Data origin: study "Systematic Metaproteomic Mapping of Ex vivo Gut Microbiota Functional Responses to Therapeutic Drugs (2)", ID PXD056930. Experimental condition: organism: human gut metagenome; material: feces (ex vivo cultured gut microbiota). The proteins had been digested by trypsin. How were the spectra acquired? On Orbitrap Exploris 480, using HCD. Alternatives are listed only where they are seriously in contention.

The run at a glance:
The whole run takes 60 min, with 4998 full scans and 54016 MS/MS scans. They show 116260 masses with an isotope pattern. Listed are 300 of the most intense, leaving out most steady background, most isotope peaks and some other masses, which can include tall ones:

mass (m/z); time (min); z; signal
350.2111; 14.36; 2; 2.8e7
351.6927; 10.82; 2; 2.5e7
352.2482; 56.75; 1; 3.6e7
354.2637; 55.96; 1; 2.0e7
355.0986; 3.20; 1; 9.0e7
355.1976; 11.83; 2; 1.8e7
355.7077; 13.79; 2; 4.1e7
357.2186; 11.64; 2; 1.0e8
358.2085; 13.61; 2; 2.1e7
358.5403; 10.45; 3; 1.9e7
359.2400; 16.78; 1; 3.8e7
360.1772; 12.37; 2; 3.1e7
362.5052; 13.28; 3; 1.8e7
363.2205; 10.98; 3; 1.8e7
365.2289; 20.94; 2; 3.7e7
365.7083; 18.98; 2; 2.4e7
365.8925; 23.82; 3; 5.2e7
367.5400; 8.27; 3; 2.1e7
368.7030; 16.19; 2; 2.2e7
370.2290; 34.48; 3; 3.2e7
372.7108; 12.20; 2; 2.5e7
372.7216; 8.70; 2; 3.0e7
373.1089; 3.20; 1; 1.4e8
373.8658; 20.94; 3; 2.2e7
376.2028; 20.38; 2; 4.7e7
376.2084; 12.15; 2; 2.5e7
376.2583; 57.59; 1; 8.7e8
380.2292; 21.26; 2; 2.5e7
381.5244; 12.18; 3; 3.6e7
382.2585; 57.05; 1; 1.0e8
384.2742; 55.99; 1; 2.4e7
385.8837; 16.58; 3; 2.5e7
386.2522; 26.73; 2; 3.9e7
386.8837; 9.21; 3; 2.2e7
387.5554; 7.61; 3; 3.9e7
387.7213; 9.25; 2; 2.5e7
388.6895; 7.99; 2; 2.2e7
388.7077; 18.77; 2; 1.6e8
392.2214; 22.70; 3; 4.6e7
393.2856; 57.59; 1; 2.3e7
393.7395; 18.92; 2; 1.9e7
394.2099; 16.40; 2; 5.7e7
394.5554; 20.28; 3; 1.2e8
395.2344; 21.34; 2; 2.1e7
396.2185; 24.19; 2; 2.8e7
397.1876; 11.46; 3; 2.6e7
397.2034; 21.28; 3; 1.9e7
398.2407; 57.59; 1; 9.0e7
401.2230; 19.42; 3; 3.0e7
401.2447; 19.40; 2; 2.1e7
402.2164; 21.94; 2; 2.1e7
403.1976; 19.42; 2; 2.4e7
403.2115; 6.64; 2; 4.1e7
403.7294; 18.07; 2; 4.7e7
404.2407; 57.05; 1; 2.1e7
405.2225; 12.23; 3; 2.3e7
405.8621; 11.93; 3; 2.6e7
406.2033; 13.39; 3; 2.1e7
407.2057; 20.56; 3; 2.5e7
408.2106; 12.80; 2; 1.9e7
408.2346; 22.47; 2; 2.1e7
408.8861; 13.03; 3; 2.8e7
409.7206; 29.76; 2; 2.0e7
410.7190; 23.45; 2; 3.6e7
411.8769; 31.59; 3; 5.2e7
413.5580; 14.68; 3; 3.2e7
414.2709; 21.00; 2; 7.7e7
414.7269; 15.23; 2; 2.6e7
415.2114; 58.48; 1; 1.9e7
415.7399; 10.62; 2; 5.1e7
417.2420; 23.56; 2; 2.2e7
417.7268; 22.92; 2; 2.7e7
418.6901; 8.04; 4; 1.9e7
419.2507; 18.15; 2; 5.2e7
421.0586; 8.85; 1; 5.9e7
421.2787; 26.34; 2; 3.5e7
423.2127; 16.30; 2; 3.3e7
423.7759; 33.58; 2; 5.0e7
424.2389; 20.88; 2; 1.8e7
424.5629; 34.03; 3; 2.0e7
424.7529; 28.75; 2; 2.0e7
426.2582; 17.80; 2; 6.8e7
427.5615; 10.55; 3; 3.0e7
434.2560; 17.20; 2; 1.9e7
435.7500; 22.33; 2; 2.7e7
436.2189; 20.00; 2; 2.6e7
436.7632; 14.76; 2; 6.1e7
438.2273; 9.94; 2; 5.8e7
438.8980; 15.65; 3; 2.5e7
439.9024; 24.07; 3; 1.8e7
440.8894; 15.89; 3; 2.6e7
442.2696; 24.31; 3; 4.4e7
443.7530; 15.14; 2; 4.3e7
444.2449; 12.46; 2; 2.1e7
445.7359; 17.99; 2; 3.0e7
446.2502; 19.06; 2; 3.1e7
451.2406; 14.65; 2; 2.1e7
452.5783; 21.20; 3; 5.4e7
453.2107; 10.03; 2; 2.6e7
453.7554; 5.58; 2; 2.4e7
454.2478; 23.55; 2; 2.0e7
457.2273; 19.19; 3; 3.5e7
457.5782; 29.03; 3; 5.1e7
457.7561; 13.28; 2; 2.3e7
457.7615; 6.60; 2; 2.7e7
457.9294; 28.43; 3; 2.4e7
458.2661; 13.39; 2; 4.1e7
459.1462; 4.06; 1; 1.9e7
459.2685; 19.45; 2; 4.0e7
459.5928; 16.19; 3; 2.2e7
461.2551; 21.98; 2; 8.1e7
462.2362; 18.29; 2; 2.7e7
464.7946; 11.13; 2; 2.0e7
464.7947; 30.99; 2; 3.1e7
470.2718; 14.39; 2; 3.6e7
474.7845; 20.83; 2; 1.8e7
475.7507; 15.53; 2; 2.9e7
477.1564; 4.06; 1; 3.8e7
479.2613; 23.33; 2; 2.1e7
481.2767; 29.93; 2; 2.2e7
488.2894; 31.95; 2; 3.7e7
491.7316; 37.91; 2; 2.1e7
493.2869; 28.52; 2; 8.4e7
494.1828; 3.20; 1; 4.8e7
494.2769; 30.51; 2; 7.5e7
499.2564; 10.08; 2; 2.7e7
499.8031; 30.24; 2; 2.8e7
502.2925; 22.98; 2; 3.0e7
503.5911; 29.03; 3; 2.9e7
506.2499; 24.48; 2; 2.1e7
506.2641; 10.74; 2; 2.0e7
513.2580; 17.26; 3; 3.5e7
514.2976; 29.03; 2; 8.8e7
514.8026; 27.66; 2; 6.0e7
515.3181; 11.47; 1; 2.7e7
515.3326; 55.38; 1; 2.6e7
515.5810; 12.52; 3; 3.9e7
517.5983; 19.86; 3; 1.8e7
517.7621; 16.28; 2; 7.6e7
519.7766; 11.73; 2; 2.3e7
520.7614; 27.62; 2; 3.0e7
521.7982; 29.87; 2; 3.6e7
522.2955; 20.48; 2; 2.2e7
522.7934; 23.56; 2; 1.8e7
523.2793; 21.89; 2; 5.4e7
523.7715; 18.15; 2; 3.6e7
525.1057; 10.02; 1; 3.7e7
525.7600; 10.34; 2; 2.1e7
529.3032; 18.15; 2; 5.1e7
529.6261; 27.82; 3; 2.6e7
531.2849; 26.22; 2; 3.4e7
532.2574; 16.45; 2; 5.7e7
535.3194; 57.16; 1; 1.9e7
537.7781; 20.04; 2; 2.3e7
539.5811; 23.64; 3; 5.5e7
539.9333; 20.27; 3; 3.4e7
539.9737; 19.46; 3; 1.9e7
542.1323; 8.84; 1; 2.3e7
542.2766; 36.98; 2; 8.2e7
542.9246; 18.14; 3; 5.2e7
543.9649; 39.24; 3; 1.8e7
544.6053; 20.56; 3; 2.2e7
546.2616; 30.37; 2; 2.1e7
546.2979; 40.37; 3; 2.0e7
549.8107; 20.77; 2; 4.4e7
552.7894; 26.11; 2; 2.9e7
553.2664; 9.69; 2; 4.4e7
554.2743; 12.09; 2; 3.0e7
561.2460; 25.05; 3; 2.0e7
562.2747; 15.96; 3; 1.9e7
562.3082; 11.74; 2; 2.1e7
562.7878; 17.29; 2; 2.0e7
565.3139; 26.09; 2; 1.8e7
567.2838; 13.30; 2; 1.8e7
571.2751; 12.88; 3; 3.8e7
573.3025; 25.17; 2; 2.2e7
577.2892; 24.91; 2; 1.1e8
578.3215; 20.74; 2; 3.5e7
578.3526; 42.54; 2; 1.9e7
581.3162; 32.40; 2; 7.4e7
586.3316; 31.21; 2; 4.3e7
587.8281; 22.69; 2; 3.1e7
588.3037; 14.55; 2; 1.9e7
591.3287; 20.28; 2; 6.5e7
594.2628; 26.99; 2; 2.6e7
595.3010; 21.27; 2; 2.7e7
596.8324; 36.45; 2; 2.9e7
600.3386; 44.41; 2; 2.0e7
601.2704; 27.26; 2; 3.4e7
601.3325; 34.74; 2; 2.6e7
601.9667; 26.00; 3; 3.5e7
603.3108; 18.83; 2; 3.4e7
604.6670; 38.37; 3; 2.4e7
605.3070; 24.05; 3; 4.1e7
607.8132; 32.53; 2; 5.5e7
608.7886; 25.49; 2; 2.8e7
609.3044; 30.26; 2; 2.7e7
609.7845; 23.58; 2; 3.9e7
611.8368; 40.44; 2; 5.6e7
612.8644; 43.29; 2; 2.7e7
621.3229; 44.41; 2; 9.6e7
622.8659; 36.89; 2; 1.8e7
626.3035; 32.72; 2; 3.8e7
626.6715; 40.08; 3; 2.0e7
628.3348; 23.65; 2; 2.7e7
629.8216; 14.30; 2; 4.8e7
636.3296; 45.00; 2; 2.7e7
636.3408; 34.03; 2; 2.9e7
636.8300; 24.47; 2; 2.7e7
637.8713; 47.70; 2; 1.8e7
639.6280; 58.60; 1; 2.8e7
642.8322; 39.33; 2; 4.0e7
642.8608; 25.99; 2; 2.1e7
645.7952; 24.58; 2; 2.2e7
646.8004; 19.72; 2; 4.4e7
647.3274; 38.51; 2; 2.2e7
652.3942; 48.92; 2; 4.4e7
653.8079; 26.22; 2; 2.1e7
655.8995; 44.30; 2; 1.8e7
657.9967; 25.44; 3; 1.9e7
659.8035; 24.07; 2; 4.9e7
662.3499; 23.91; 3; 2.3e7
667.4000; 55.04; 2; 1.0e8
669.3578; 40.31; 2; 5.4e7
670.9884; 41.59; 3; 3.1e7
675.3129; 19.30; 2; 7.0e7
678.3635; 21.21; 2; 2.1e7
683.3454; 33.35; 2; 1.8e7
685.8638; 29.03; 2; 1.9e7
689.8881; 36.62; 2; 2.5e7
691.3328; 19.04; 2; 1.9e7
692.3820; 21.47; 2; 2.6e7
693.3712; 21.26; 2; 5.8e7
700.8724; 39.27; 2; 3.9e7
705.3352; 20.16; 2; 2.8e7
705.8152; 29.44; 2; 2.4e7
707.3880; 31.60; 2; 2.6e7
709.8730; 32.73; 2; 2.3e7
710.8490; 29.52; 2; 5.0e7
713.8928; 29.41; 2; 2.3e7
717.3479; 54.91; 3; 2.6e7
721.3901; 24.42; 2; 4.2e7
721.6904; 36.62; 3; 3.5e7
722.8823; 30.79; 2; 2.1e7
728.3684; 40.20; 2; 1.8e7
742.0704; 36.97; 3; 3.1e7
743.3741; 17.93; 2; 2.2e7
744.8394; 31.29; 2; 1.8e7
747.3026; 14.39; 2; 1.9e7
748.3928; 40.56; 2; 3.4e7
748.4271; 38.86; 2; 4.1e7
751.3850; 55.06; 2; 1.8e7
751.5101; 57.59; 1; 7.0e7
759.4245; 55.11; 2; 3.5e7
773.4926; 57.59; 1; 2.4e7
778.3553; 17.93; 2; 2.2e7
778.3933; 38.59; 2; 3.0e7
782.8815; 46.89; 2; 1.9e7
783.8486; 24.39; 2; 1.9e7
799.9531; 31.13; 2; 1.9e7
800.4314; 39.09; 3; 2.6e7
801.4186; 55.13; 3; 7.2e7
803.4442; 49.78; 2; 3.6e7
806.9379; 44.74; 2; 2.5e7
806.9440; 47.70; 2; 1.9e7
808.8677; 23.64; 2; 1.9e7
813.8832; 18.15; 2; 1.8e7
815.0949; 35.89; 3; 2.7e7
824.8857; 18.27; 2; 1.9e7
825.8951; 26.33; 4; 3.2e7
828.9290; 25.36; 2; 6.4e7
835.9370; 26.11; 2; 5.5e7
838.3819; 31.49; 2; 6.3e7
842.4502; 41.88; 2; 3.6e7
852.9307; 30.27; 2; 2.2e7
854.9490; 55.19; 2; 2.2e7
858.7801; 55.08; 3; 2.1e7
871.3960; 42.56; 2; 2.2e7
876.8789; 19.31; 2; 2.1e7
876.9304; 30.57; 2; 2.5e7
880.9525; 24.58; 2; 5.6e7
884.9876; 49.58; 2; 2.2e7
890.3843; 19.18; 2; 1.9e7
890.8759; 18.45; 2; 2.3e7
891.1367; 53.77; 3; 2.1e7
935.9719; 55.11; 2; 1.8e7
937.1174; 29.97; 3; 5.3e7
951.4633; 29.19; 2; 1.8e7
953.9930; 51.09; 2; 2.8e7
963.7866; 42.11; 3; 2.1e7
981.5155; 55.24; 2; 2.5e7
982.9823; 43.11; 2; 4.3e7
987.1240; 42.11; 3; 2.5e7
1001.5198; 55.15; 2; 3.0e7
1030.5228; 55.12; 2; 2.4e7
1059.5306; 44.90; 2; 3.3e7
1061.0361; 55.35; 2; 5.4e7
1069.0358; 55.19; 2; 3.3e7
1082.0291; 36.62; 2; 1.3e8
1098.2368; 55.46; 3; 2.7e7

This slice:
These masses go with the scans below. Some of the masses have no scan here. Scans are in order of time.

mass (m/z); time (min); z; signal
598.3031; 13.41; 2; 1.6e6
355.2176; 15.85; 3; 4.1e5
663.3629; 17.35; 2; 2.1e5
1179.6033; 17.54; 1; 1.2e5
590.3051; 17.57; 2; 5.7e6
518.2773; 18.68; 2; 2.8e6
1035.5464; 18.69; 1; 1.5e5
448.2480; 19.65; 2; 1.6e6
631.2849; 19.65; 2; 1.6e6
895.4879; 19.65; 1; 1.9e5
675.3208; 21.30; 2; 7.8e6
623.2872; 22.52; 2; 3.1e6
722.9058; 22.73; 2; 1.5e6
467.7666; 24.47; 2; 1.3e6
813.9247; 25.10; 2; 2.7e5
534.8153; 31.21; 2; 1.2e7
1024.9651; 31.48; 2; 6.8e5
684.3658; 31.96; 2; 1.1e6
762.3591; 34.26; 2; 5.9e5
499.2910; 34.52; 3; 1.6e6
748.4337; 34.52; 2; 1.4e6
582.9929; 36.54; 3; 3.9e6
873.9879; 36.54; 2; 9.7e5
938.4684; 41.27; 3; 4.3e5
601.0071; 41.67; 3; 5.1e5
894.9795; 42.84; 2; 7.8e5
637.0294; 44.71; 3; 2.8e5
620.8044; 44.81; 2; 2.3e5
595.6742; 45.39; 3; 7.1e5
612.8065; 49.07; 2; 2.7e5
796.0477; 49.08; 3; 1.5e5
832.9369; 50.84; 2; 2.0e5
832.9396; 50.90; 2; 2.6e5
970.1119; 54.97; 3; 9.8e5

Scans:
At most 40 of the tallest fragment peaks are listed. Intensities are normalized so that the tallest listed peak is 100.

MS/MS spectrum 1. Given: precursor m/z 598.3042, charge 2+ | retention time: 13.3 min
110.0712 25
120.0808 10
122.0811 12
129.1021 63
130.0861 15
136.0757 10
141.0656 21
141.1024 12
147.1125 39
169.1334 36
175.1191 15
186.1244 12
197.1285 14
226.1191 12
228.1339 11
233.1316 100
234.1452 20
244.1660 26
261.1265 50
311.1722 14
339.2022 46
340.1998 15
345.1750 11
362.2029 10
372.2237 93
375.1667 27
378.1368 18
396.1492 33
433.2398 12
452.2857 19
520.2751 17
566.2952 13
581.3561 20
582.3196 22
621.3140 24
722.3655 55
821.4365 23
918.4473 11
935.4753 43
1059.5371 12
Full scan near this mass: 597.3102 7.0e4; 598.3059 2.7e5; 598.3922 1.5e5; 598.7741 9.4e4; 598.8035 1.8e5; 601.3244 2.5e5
Best match: M[+15.9949]LNVTTSAQSK
Assignment confidence: near certain
Ion assignments: a2+ (233.13), y1-H2O+ (129.10), y7+ (722.37), b2+ (261.13), y9+ (935.48), y1+ (147.11), b3+ (375.17), y6+ (621.31), y8+ (821.44), y2+ (234.15), y5+ (520.28), y1-NH3+ (130.09), b2-CH4SO+ (197.13), b3-CH4SO+ (311.17), y4+ (433.24), LN internal (228.13), y9-NH3+ (918.45), y3-NH3+ (345.18), y3+ (362.20)

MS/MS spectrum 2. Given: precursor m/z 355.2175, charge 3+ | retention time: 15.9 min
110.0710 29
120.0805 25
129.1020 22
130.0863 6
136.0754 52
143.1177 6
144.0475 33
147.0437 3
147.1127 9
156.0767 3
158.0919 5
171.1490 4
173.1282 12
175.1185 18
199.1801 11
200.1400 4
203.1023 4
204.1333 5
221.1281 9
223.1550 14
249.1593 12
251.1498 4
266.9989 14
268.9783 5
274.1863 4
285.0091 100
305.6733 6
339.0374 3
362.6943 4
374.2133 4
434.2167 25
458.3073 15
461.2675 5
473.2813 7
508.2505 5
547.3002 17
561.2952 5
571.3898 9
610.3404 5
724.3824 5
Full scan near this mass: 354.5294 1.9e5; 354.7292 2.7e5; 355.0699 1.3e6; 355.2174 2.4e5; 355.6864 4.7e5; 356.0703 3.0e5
Best match: IIINHVQAR
Assignment confidence: very likely
Ion assignments: imm H (110.07), y1+ (175.12), a2+ (199.18), y4+ (473.28), y5++ (305.67), y5+ (610.34), y1-NH3+ (158.09), y6+ (724.38), y6++ (362.69), y3+ (374.21)

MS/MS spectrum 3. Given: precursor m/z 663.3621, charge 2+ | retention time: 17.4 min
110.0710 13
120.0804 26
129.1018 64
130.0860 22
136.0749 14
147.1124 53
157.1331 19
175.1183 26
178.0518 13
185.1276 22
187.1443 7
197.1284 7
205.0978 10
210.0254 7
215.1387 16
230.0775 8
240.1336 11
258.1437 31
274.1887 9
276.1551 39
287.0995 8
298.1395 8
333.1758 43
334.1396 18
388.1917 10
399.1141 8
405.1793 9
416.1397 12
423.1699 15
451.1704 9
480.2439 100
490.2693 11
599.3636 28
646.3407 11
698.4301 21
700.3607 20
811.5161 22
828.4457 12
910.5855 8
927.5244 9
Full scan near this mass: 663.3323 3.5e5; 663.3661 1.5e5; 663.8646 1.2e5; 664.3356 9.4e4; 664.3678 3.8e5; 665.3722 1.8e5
Best match: DNGEVLVGAPAKR
Assignment confidence: near certain
Ion assignments: y6+ (599.36), y1+ (175.12), y8+ (811.52), y7+ (698.43), b4+ (416.14), b3+ (287.10), y9+ (910.59), b4-NH3+ (399.11), b2+ (230.08)

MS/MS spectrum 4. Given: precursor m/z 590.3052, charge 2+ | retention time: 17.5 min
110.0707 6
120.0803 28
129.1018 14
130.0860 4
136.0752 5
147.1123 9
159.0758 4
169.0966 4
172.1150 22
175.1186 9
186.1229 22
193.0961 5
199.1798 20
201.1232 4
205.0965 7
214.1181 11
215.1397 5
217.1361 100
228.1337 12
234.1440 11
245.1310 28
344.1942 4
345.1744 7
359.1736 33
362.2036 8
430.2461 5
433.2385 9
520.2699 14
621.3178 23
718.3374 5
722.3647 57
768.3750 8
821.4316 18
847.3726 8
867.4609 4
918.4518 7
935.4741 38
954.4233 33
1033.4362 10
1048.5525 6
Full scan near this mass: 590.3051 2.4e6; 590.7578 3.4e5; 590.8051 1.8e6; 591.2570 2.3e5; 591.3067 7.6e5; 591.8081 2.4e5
Against scan 1, the neutral mass is about 16.00 Da lighter. Recurring here: scan 1's y2+, y3+, y4+, y5+, y6+, y7+, y8+ and y9+. Shifted by that mass: scan 1's b2+ to 245.13, b3+ to 359.17.
Best match: MLNVTTSAQSK
Assignment confidence: near certain
Ion assignments: a2+ (217.14), y7+ (722.36), y9+ (935.47), b3+ (359.17), b2+ (245.13), y6+ (621.32), NV-CO internal (186.12), y8+ (821.43), y5+ (520.27), y1-H2O+ (129.10), LN internal (228.13), y2+ (234.14), NV internal (214.12), y4+ (433.24), y1+ (147.11), y3+ (362.20), y9-NH3+ (918.45), y3-NH3+ (345.17), y10+ (1048.55), y1-NH3+ (130.09), y3-H2O+ (344.19), SA internal (159.08), VT internal (201.12)

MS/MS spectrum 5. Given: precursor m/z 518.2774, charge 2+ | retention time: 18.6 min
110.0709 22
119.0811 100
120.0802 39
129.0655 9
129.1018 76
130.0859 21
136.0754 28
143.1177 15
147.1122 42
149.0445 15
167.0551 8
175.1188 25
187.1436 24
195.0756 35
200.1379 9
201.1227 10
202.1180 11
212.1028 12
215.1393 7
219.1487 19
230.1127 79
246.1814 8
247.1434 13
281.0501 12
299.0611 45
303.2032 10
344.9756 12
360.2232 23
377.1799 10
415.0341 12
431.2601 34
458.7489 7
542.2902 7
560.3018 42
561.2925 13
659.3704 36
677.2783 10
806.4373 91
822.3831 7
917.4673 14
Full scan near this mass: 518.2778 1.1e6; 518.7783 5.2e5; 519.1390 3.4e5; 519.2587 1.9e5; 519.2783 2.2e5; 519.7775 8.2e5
Best match: TQFVEAGGVK
Assignment confidence: near certain
Ion assignments: y8+ (806.44), b2+ (230.11), y1-H2O+ (129.10), y6+ (560.30), y1+ (147.11), imm F (120.08), y7+ (659.37), y5+ (431.26), y4+ (360.22), y1-NH3+ (130.09), FV-CO internal (219.15), y9-NH3+ (917.47), FV internal (247.14), b2-H2O+ (212.10), a2+ (202.12), b3+ (377.18), y3+ (303.20), AG internal (129.07), y2+ (246.18), y6-H2O+ (542.29), y9-H2O++ (458.75)

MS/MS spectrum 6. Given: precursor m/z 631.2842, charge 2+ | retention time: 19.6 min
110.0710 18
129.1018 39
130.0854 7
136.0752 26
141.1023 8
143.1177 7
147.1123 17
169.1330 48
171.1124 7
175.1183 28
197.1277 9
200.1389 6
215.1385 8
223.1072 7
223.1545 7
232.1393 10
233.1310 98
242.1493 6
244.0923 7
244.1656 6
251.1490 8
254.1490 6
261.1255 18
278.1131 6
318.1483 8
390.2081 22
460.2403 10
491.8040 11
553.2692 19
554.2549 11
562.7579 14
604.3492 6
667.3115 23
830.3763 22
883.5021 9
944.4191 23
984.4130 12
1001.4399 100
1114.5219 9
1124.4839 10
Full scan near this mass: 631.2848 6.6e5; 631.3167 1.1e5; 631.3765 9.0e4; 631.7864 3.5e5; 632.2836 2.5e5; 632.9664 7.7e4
Best match: M[+15.9949]IGNYNYGTGR
Assignment confidence: near certain
Ion assignments: y9+ (1001.44), a2+ (233.13), y1+ (175.12), imm Y (136.08), y6+ (667.31), y8+ (944.42), y7+ (830.38), y4+ (390.21), y5+ (553.27), b2+ (261.13), y9-NH3+ (984.41), y2+ (232.14), y10+ (1114.52), b2-CH4SO+ (197.13), b3+ (318.15), IG-CO internal (143.12), IG internal (171.11), NY internal (278.11), b3-CH4SO+ (254.15)

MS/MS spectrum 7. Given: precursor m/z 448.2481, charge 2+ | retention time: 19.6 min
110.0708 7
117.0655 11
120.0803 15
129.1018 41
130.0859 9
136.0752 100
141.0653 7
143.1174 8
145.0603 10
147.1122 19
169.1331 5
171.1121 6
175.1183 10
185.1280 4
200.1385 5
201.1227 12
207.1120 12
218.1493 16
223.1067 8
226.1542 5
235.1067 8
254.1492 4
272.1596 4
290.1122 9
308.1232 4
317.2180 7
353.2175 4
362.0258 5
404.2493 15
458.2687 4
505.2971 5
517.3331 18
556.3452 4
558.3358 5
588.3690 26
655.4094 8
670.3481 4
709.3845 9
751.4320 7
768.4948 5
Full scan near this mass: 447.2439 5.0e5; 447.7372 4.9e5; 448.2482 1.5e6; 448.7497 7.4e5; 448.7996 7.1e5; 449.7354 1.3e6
Best match: GSYAISVAK
Assignment confidence: near certain
Ion assignments: imm Y (136.08), y1-H2O+ (129.10), y6+ (588.37), y1+ (147.11), y5+ (517.33), y2+ (218.15), y4+ (404.25), YA-CO internal (207.11), y2-NH3+ (201.12), a2+ (117.07), b2+ (145.06), y1-NH3+ (130.09), b3-H2O+ (290.11), VA-CO internal (143.12), YA internal (235.11), y7+ (751.43), y3+ (317.22), VA internal (171.11), y2-H2O+ (200.14), b3+ (308.12), AIS internal (272.16), AIS-H2O internal (254.15), AI internal (185.13)

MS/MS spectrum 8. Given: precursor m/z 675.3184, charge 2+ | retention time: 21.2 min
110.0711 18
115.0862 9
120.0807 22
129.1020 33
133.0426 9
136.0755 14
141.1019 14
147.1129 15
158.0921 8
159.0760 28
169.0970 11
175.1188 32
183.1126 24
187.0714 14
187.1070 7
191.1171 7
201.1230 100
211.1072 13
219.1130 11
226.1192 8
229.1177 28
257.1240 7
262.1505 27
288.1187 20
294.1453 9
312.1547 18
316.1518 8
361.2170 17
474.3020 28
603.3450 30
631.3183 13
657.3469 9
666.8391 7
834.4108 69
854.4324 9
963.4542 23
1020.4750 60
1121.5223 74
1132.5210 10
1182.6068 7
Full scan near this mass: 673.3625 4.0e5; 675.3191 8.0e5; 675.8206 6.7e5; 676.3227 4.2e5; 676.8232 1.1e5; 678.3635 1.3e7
Best match: EVTGEC[+57.0215]AELVSR
Assignment confidence: near certain
Ion assignments: a2+ (201.12), y10+ (1121.52), y7+ (834.41), y9+ (1020.48), y1+ (175.12), y5+ (603.35), TG internal (159.08), b2+ (229.12), y4+ (474.30), y2+ (262.15), y8+ (963.45), TGE internal (288.12), b3-H2O+ (312.15), y3+ (361.22), GE internal (187.07), b2-H2O+ (211.11), VS-H2O internal (169.10), imm C(cam) (133.04), y1-NH3+ (158.09), VS internal (187.11)

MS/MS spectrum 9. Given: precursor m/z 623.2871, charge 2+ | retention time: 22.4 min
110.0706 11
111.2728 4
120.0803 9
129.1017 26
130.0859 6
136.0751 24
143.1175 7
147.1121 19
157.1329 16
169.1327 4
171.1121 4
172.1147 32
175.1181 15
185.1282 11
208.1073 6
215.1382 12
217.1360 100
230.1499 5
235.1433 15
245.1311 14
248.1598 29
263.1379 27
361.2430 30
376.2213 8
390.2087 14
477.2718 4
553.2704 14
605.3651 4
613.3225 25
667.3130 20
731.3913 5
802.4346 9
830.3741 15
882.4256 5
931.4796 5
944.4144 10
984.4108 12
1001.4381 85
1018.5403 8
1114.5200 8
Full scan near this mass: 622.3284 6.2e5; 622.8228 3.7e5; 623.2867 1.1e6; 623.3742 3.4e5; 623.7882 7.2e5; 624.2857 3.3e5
Against scan 6, the neutral mass is about 15.99 Da lighter. Recurring here: scan 6's y1+, y4+, y5+, y6+, y7+, y8+, y9+ and y10+. Moved by the same mass: scan 6's b2+ to 245.13.
Best match: MIGNYNYGTGR
Assignment confidence: near certain
Ion assignments: a2+ (217.14), y9+ (1001.44), imm Y (136.08), y6+ (667.31), y1+ (175.12), y7+ (830.37), y5+ (553.27), b2+ (245.13), y4+ (390.21), y9-NH3+ (984.41), y8+ (944.41), y10+ (1114.52), IG-CO internal (143.12), IG internal (171.11)

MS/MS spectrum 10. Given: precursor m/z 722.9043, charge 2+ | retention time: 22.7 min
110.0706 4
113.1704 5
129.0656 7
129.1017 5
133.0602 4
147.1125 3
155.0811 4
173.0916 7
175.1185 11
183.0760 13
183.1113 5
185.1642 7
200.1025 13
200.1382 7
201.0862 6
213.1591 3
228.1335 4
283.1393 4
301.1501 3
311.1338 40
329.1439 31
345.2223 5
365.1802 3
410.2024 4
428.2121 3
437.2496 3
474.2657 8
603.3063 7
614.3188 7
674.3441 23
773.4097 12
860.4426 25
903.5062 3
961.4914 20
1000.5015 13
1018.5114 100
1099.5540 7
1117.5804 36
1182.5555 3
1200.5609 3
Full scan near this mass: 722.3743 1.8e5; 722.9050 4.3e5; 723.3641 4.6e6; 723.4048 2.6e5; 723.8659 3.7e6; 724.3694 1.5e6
Best match: LVNSQTTGEGVVLK
Assignment confidence: toss-up
Ion assignments: a2+ (185.16), y1-H2O+ (129.10), b2+ (213.16), y9+ (903.51), y1+ (147.11)
Probable second peptide in the scan: EAQVGTSVAEEAVR (2+, m/z 723.36): y1+ (175.12), b2+ (201.09), b3+ (329.14), y3+ (345.22), b4+ (428.21), y4+ (474.27), y5+ (603.31), y6+ (674.34), y7+ (773.41), y8+ (860.44), y9+ (961.49), y10+ (1018.51), y11+ (1117.58)

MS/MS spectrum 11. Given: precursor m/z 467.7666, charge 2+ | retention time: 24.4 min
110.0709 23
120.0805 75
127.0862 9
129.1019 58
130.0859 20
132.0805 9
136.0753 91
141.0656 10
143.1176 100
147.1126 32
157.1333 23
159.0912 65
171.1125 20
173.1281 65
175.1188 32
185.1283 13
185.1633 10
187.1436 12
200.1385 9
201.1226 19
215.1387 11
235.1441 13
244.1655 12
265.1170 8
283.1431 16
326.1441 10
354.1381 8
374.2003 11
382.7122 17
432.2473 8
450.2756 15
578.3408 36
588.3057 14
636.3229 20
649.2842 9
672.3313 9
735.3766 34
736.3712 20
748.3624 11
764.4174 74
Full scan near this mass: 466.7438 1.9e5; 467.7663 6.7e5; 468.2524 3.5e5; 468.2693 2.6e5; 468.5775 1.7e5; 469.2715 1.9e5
Best match: AVWQFRK
Assignment confidence: very likely
Ion assignments: a2+ (143.12), imm F (120.08), y5+ (764.42), imm W (159.09), y1-H2O+ (129.10), y4+ (578.34), y1+ (147.11), b2+ (171.11), y1-NH3+ (130.09), y5++ (382.71), y3+ (450.28), y5-NH3++ (374.20), y6++ (432.25)

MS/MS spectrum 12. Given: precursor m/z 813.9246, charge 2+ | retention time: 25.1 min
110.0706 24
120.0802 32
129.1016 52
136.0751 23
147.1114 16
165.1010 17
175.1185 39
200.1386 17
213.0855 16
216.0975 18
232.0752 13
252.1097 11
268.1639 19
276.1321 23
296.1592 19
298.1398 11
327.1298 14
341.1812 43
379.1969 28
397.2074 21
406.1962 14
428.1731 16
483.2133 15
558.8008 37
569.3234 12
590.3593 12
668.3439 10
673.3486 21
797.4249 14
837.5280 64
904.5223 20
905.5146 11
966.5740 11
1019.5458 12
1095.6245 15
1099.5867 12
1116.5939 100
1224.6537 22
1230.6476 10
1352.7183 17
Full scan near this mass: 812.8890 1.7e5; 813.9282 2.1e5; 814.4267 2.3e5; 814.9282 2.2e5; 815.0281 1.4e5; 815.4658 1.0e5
Best match: [-17.0265]-QAITNPDNTVSSIKR
Assignment confidence: near certain
Ion assignments: y10+ (1116.59), y1+ (175.12), y10++ (558.80), b4-H2O+ (379.20), b4+ (397.21), y8+ (904.52), a3+ (268.16), b3+ (296.16), TNPD internal (428.17), NPD internal (327.13), y9+ (1019.55), y5+ (590.36), y11+ (1230.65)
Probable second peptide in the scan: FQQEEEPPKNLLR (2+, m/z 814.43): b2+ (276.13), y7+ (837.53), y8+ (966.57), y10+ (1224.65), y11+ (1352.72)

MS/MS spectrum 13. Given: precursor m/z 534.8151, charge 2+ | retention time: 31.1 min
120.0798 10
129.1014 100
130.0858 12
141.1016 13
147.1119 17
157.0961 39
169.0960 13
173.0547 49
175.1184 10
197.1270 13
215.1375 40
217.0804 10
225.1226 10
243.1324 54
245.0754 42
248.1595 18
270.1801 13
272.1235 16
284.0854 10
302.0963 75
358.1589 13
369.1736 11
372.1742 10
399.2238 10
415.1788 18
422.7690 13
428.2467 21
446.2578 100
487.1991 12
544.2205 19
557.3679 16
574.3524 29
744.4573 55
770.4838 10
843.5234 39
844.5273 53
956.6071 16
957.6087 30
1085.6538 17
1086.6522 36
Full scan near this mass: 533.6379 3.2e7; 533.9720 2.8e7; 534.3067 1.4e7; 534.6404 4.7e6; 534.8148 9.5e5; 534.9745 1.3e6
Best match: unknown

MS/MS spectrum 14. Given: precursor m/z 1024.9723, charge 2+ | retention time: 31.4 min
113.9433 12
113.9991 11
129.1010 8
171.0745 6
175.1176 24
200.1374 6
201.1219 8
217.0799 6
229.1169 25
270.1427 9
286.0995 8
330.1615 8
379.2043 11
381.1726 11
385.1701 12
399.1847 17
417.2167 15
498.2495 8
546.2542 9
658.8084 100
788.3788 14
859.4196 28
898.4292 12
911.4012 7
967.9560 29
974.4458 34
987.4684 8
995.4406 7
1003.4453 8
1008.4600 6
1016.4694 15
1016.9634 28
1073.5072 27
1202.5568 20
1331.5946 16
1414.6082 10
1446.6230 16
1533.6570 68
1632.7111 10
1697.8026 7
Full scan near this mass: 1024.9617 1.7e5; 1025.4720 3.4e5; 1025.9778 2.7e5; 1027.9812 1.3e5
Best match: IDTSVSDEEVDAELENQR
Assignment confidence: near certain
Ion assignments: y13+ (1533.66), y8+ (974.45), y7+ (859.42), y9+ (1073.51), b2+ (229.12), y1+ (175.12), y10+ (1202.56), b4-H2O+ (399.18), y12+ (1446.62), y11+ (1331.59), y3+ (417.22), y6+ (788.38), b15+ (1632.71), y4+ (546.25), a2+ (201.12), b3+ (330.16), b5-H2O+ (498.25), DT internal (217.08)

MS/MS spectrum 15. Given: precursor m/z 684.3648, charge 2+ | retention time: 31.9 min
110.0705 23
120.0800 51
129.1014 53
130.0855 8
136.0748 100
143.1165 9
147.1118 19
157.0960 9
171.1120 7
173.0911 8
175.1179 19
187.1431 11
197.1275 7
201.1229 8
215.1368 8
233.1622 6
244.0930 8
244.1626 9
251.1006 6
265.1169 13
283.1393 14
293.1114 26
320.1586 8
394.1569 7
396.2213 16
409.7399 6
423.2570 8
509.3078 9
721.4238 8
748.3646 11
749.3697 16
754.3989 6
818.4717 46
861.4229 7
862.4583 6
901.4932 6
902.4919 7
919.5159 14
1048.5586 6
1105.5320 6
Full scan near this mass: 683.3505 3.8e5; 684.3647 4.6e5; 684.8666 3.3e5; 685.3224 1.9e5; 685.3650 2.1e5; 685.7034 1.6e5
Best match: GVYETPGGAILYK
Assignment confidence: near certain
Ion assignments: imm Y (136.07), a2+ (129.10), y8+ (818.47), YE internal (293.11), y1+ (147.11), PGGAI internal (396.22), PGGA internal (283.14), y9+ (919.52), YE-CO internal (265.12), b2+ (157.10), PGGAIL internal (509.31), y3+ (423.26), y1-NH3+ (130.09), y7+ (721.42), b3+ (320.16), YET internal (394.16), y9-NH3+ (902.49), y10+ (1048.56), y8++ (409.74)

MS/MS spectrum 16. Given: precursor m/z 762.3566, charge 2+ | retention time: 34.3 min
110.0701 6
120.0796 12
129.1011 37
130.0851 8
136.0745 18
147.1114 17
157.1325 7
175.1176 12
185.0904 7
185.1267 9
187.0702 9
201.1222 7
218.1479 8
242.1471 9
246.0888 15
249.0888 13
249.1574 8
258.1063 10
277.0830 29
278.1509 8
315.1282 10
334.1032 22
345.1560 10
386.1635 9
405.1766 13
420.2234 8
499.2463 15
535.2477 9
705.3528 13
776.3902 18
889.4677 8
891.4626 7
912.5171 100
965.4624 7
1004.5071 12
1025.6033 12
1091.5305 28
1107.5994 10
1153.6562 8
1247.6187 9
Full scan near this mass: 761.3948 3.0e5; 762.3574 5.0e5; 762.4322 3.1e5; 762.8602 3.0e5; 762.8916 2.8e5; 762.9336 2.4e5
Best match: M[+15.9949]EGVSDIAGIDAAMK
Assignment confidence: near certain
Ion assignments: y1-H2O+ (129.10), b2+ (277.08), y11+ (1091.53), b3+ (334.10), y8+ (776.39), y1+ (147.11), y7+ (705.35), a2+ (249.09), y10+ (1004.51), DAA internal (258.11), IAG internal (242.15), y13+ (1247.62), y5+ (535.25), y9+ (889.47), y1-NH3+ (130.09), y2+ (278.15), y4+ (420.22)

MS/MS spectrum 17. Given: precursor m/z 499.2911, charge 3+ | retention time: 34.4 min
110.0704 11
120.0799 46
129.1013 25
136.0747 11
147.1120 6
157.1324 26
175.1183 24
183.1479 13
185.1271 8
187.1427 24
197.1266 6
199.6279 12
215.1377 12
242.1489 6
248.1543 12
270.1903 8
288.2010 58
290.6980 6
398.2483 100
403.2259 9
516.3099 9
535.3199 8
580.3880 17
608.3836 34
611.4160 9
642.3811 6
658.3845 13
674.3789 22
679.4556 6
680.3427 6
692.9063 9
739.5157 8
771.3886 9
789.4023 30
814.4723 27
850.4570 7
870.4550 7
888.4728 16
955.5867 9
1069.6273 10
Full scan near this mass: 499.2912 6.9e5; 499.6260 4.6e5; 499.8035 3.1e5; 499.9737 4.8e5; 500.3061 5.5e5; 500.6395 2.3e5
Best match: RIQPLVDGTLDIR
Assignment confidence: near certain
Ion assignments: b3+ (398.25), y2+ (288.20), b5+ (608.38), y7+ (789.40), TL-CO internal (187.14), y1+ (175.12), y6+ (674.38), a5+ (580.39), y8+ (888.47), b3++ (199.63), TL internal (215.14), b4++ (248.15), y7-H2O+ (771.39), y4+ (516.31), y3+ (403.23), b2+ (270.19), y8-H2O+ (870.46), IQ internal (242.15), TL-H2O internal (197.13)

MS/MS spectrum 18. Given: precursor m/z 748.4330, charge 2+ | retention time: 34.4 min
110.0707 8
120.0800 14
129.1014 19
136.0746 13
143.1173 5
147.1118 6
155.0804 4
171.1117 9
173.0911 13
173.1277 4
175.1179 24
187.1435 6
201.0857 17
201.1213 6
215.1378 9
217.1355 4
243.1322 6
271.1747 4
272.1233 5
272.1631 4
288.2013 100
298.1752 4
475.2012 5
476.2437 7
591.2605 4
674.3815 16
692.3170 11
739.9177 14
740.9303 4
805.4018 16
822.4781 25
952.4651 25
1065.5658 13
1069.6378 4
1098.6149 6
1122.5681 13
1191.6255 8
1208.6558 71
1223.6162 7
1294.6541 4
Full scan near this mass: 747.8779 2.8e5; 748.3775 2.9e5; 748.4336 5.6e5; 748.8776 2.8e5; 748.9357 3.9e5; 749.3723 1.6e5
Same neutral mass as scan 17, at another charge and at about the same time. Recurring here: that scan's y1+, y2+ and y6+.
Best match: RIQPLVDGTLDIR
Assignment confidence: very likely
Ion assignments: y2+ (288.20), b11+ (1208.66), b7+ (822.48), y1+ (175.12), y6+ (674.38), precursor-NH3++ (739.92), TL internal (215.14), b11-NH3+ (1191.63), y10+ (1098.61), TL-CO internal (187.14), VDG internal (272.12), y2-NH3+ (271.17)

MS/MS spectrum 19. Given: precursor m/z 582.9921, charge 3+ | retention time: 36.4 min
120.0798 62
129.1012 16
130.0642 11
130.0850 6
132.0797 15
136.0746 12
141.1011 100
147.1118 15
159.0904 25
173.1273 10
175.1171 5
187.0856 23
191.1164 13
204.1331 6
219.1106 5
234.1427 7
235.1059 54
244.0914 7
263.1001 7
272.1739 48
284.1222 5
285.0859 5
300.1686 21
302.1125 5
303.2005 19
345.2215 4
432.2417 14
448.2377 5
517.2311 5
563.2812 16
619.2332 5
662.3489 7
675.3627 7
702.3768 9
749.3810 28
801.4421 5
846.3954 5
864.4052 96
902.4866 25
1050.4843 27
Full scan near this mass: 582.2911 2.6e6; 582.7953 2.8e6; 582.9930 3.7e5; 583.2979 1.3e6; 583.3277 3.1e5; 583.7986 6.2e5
Best match: FANEIATDDKIVILGK
Assignment confidence: toss-up
Ion assignments: imm F (120.08), y1-H2O+ (129.10), y1+ (147.11), a2+ (191.12), y1-NH3+ (130.09), y2+ (204.13), b2+ (219.11)

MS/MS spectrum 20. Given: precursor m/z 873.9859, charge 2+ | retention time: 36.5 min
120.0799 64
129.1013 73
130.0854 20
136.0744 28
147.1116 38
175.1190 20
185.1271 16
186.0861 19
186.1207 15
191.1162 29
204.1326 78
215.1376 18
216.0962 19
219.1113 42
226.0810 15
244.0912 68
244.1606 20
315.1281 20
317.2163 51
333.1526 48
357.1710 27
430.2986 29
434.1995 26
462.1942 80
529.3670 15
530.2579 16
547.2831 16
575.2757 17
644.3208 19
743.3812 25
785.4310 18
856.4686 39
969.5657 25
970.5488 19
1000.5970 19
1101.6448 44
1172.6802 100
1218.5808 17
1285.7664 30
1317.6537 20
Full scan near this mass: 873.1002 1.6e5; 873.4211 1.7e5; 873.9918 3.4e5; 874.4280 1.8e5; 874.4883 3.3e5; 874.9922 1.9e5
Best match: FANEIATDDKIVILGK
Assignment confidence: near certain
Ion assignments: y11+ (1172.68), b4+ (462.19), y2+ (204.13), y1-H2O+ (129.10), NE internal (244.09), imm F (120.08), y3+ (317.22), b3+ (333.15), y10+ (1101.64), b2+ (219.11), y1+ (147.11), y12+ (1285.77), y4+ (430.30), a2+ (191.12), NEI internal (357.17), a4+ (434.20), ANE internal (315.13), b12+ (1317.65), y1-NH3+ (130.09), NE-CO internal (216.10), AN internal (186.09), y9+ (1000.60), b5+ (575.28), b11+ (1218.58), IA internal (185.13), a5+ (547.28), y5+ (529.37), NE-H2O internal (226.08), y2-H2O+ (186.12)

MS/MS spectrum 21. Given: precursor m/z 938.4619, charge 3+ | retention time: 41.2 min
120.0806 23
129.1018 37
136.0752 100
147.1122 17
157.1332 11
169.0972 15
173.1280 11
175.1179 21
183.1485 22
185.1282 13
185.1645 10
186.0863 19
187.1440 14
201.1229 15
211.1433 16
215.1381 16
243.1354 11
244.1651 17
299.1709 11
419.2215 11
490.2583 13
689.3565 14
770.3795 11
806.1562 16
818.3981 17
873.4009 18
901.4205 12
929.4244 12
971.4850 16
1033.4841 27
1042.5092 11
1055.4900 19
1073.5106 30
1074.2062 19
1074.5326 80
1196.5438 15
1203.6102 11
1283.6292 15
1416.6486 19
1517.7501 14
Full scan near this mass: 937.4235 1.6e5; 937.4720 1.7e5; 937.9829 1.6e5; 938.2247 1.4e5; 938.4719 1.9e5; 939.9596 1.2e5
Best match: LVEYHQMTAPLIGYYSKEAEAGNTK
Assignment confidence: very likely
Ion assignments: imm Y (136.08), y1-H2O+ (129.10), b9+ (1073.51), b9-H2O+ (1055.49), y1+ (147.11), b11+ (1283.63), y5+ (490.26), b7+ (901.42), y4+ (419.22), b6+ (770.38), a2+ (185.16)

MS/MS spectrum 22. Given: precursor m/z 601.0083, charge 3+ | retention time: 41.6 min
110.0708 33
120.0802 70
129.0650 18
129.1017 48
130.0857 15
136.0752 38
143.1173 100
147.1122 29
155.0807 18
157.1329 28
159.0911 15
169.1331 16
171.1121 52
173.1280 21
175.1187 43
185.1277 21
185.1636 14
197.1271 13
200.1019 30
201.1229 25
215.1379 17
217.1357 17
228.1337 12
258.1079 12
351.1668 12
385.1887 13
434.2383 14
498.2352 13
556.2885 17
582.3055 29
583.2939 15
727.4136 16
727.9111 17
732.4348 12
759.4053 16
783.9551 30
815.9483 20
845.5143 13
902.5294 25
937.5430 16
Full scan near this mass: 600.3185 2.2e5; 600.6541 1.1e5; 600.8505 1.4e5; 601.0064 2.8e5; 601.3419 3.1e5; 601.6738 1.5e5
Best match: AVLALREPSLGPVFGM[+15.9949]K
Assignment confidence: very likely
Ion assignments: a2+ (143.12), imm F (120.08), b2+ (171.11), y1-H2O+ (129.10), y1+ (147.11), y15++ (815.95), b9+ (937.54), y14++ (759.41), y1-NH3+ (130.09), y4-CH4SO+ (434.24), y4+ (498.24), y3+ (351.17)

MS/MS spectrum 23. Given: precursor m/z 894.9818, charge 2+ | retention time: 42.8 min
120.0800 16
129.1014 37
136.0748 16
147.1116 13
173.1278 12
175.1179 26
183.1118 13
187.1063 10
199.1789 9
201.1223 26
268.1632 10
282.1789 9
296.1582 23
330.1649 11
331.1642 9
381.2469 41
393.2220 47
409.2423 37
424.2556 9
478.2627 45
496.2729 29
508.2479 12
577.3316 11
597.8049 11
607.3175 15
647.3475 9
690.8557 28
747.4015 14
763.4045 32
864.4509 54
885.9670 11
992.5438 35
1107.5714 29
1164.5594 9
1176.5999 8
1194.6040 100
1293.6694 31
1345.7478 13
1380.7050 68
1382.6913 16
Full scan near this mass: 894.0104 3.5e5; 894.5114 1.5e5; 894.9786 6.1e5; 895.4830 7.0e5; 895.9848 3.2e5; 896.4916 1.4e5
Best match: [-17.0265]-QALISVSDKTGVVDFAR
Assignment confidence: near certain
Ion assignments: y11+ (1194.60), y13+ (1380.71), y8+ (864.45), y3+ (393.22), b5-H2O+ (478.26), a4+ (381.25), b4+ (409.24), y9+ (992.54), y7+ (763.40), y12+ (1293.67), b5+ (496.27), y10+ (1107.57), y13++ (690.86), IS internal (201.12), y1+ (175.12), b3+ (296.16), imm F (120.08), y5+ (607.32), y14++ (747.40), IS-H2O internal (183.11), IS-CO internal (173.13), y4+ (508.25), y11++ (597.80), b6-H2O+ (577.33), precursor-H2O++ (885.97), a3+ (268.16), SV internal (187.11), y11-H2O+ (1176.60)

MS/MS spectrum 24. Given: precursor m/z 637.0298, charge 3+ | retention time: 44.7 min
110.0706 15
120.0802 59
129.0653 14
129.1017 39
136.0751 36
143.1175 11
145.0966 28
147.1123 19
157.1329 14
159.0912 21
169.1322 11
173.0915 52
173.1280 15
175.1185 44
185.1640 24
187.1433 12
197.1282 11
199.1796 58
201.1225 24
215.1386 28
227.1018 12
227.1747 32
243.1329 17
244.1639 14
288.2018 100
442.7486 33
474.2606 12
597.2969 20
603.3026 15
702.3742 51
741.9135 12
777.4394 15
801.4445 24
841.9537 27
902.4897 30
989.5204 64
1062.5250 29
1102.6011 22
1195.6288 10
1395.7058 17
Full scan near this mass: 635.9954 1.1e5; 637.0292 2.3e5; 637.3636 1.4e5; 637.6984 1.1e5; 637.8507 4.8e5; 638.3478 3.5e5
Best match: LLEAGVTLIDPDRIDIR
Assignment confidence: very likely
Ion assignments: y2+ (288.20), a2+ (199.18), y1+ (175.12), y7++ (442.75), b2+ (227.17), y15++ (841.95), PDRID internal (597.30), y14++ (777.44), y13++ (741.91)

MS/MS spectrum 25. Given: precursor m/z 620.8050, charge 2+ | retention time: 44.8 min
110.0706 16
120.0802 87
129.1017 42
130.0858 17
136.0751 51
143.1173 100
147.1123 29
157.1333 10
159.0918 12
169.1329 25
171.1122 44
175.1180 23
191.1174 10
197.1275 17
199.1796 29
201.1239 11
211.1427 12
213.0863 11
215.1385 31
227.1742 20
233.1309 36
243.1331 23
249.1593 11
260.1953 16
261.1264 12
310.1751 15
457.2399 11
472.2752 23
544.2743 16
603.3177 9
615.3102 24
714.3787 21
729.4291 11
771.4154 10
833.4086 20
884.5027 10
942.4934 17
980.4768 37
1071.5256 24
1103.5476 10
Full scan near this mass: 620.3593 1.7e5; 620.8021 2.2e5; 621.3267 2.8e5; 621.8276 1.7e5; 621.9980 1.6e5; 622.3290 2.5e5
Best match: M[+15.9949]LFTEEWLR
Assignment confidence: near certain
Ion assignments: imm F (120.08), y7+ (980.48), a2+ (233.13), y1+ (175.12), y6+ (833.41), b2-CH4SO+ (197.13), imm W (159.09), b2+ (261.13), y4+ (603.32)
Probable second peptide in the scan: AVEDLVASFYK (2+, m/z 621.32): y1+ (147.11), b2+ (171.11), y2+ (310.18), y3+ (457.24), y4+ (544.27), y5+ (615.31), y6+ (714.38), y9+ (1071.53)

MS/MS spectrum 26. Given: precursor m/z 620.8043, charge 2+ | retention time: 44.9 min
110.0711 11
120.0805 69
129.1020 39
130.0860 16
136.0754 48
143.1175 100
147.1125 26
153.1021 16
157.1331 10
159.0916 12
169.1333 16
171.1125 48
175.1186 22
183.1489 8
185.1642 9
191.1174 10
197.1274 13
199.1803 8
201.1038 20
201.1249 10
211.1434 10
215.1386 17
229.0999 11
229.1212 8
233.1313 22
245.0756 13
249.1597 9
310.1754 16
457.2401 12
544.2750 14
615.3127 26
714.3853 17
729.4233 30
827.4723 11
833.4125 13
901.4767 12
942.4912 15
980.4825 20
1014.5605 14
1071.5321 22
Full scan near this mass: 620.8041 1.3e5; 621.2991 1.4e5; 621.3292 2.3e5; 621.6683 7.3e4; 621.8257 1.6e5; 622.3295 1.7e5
The same precursor as scan 25 and at about the same time. The peaks in common include scan 25's y1+, y6+ and y7+.
Best match: M[+15.9949]LFTEEWLR
Assignment confidence: likely
Ion assignments: imm F (120.08), a2+ (233.13), y1+ (175.12), y7+ (980.48), y6+ (833.41), b2-CH4SO+ (197.13), imm W (159.09)
Probable second peptide in the scan: AVEDLVASFYK (2+, m/z 621.32): y1+ (147.11), b2+ (171.11), y2+ (310.18), y4+ (544.28), y5+ (615.31), y6+ (714.39), y8+ (942.49), y9+ (1071.53)

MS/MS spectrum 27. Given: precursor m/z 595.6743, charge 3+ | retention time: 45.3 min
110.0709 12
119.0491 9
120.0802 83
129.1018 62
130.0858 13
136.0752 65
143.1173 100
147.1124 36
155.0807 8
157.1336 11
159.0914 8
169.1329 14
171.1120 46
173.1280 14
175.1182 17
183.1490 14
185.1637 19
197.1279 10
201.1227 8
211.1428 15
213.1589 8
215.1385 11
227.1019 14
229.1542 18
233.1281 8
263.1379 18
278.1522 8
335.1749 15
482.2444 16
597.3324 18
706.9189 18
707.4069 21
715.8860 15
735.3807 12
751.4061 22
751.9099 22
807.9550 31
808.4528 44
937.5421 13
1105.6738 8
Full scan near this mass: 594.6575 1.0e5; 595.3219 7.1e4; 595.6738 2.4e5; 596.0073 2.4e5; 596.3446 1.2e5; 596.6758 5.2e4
Compared with scan 22, this peptide measures about 16.00 Da lighter. The peaks in common include scan 22's b2+, b9+ and y1+. Moved by the same mass, divided by the ion's charge: that scan's y4+ to 482.24, y14++ to 751.41, y15++ to 807.96.
Best match: AVLALREPSLGPVFGMK
Assignment confidence: near certain
Ion assignments: a2+ (143.12), imm F (120.08), y1-H2O+ (129.10), b2+ (171.11), y15++ 13C (808.45), y1+ (147.11), y15++ (807.96), y14++ 13C (751.91), y14++ (751.41), VL-CO internal (185.16), y4+ (482.24), y3+ (335.17), y13++ (715.89), PV-CO internal (169.13), SL-CO internal (173.13), EP internal (227.10), b9+ (937.54), y1-NH3+ (130.09), y7+ (735.38), PV internal (197.13), y2+ (278.15), SL internal (201.12), VL internal (213.16), GP internal (155.08)

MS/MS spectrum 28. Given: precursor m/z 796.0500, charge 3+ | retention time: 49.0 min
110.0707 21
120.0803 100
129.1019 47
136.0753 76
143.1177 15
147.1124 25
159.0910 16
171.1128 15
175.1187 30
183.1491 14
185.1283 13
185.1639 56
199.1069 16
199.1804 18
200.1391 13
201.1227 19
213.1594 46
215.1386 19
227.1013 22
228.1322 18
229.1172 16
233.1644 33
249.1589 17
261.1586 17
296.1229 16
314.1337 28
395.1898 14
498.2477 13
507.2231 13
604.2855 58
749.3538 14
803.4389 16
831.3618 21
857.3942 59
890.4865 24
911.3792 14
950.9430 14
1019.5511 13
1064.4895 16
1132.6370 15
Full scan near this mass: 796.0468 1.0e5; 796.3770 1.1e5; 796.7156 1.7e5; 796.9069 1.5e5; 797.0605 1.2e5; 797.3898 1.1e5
Best match: FLPESVPFFDPDTYTDRSPR
Assignment confidence: very likely
Ion assignments: imm F (120.08), imm Y (136.08), y14++ (857.39), y10++ (604.29), a2+ (233.16), y1+ (175.12), PES internal (314.13), b2+ (261.16), PES-H2O internal (296.12), PFFD internal (507.22), y8++ (498.25)

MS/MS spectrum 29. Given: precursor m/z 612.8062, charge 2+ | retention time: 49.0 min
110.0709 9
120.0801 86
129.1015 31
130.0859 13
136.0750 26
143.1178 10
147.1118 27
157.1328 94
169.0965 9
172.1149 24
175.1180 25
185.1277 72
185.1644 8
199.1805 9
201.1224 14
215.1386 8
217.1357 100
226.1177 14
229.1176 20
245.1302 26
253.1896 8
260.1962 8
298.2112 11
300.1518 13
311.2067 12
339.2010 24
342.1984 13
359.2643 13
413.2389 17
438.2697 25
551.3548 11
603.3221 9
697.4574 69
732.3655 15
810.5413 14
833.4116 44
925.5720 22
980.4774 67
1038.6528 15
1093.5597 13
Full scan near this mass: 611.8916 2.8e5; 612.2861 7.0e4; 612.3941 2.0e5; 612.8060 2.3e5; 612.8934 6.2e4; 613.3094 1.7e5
Relative to scan 25, this peptide measures about 16.00 Da lighter. Recurring here: that scan's y1+, y4+, y6+ and y7+. Shifted by that mass: scan 25's b2+ to 245.13.
Best match: MLFTEEWLR
Assignment confidence: near certain
Ion assignments: a2+ (217.14), imm F (120.08), y7+ (980.48), y6+ (833.41), b2+ (245.13), y1+ (175.12), y5+ (732.37), y8+ (1093.56), y4+ (603.32)

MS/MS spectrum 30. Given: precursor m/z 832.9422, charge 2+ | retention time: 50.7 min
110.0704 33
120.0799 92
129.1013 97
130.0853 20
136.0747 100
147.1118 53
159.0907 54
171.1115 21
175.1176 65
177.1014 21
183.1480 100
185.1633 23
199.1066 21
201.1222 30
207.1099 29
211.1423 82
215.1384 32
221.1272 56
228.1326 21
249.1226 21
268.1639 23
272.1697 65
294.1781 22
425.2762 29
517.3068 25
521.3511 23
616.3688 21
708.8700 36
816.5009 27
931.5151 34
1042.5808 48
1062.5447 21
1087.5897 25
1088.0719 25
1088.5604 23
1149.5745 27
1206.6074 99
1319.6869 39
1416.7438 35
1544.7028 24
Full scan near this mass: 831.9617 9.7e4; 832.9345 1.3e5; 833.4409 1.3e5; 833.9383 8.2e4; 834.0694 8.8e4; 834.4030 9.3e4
Best match: TFPLGSMDSLVTQIR
Assignment confidence: near certain
Ion assignments: y11+ (1206.61), imm F (120.08), y1+ (175.12), a2+ (221.13), y12+ (1319.69), y13++ (708.87), y13+ (1416.74), y8+ (931.52), y7+ (816.50), y10+ (1149.57), y4+ (517.31), PLG internal (268.16), b2+ (249.12), y5+ (616.37), y9+ (1062.54)

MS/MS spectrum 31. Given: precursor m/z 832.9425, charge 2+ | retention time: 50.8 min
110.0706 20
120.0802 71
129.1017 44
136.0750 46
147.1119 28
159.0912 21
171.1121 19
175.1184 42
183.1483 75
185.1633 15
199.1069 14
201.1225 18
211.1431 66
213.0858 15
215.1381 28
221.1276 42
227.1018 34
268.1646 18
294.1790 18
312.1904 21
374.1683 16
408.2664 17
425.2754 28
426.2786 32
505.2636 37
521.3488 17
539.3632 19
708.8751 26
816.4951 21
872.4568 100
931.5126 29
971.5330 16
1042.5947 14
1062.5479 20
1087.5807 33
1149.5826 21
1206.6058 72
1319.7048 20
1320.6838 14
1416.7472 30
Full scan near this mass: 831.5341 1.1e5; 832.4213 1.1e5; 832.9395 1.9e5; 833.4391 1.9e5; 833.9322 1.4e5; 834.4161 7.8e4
The same precursor as scan 30 and at about the same time. Recurring here: scan 30's y7+, y8+, y9+, y10+, y11+, y12+, y13+ and y13++.
Best match: TFPLGSMDSLVTQIR
Assignment confidence: very likely
Ion assignments: y11+ (1206.61), imm F (120.08), y1+ (175.12), a2+ (221.13), y13+ (1416.75), y8+ (931.51), y13++ (708.88), y10+ (1149.58), y7+ (816.50), y12+ (1319.70), y9+ (1062.55), PLG internal (268.16)

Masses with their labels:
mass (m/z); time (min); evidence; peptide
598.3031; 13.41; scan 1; M[+15.9949]LNVTTSAQSK
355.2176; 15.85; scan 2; IIINHVQAR
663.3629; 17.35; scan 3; DNGEVLVGAPAKR
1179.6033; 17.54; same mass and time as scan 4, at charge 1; MLNVTTSAQSK
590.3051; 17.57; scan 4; MLNVTTSAQSK
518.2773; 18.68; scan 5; TQFVEAGGVK
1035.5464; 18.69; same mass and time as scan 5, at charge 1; TQFVEAGGVK
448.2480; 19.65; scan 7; GSYAISVAK
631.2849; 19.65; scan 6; M[+15.9949]IGNYNYGTGR
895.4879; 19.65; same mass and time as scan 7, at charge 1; GSYAISVAK
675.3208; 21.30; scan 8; EVTGEC[+57.0215]AELVSR
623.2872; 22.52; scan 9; MIGNYNYGTGR
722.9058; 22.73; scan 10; LVNSQTTGEGVVLK (uncertain)
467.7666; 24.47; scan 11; AVWQFRK
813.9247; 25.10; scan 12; [-17.0265]-QAITNPDNTVSSIKR
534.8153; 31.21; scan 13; no label
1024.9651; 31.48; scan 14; IDTSVSDEEVDAELENQR
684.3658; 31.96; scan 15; GVYETPGGAILYK
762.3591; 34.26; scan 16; M[+15.9949]EGVSDIAGIDAAMK
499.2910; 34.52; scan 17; RIQPLVDGTLDIR
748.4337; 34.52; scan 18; RIQPLVDGTLDIR
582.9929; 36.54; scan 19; FANEIATDDKIVILGK (uncertain)
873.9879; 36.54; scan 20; FANEIATDDKIVILGK
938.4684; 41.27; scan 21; LVEYHQMTAPLIGYYSKEAEAGNTK
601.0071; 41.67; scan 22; AVLALREPSLGPVFGM[+15.9949]K
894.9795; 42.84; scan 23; [-17.0265]-QALISVSDKTGVVDFAR
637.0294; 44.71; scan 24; LLEAGVTLIDPDRIDIR
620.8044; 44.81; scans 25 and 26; M[+15.9949]LFTEEWLR
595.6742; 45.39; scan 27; AVLALREPSLGPVFGMK
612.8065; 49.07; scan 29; MLFTEEWLR
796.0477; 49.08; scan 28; FLPESVPFFDPDTYTDRSPR
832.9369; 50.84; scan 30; TFPLGSMDSLVTQIR
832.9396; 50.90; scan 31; TFPLGSMDSLVTQIR
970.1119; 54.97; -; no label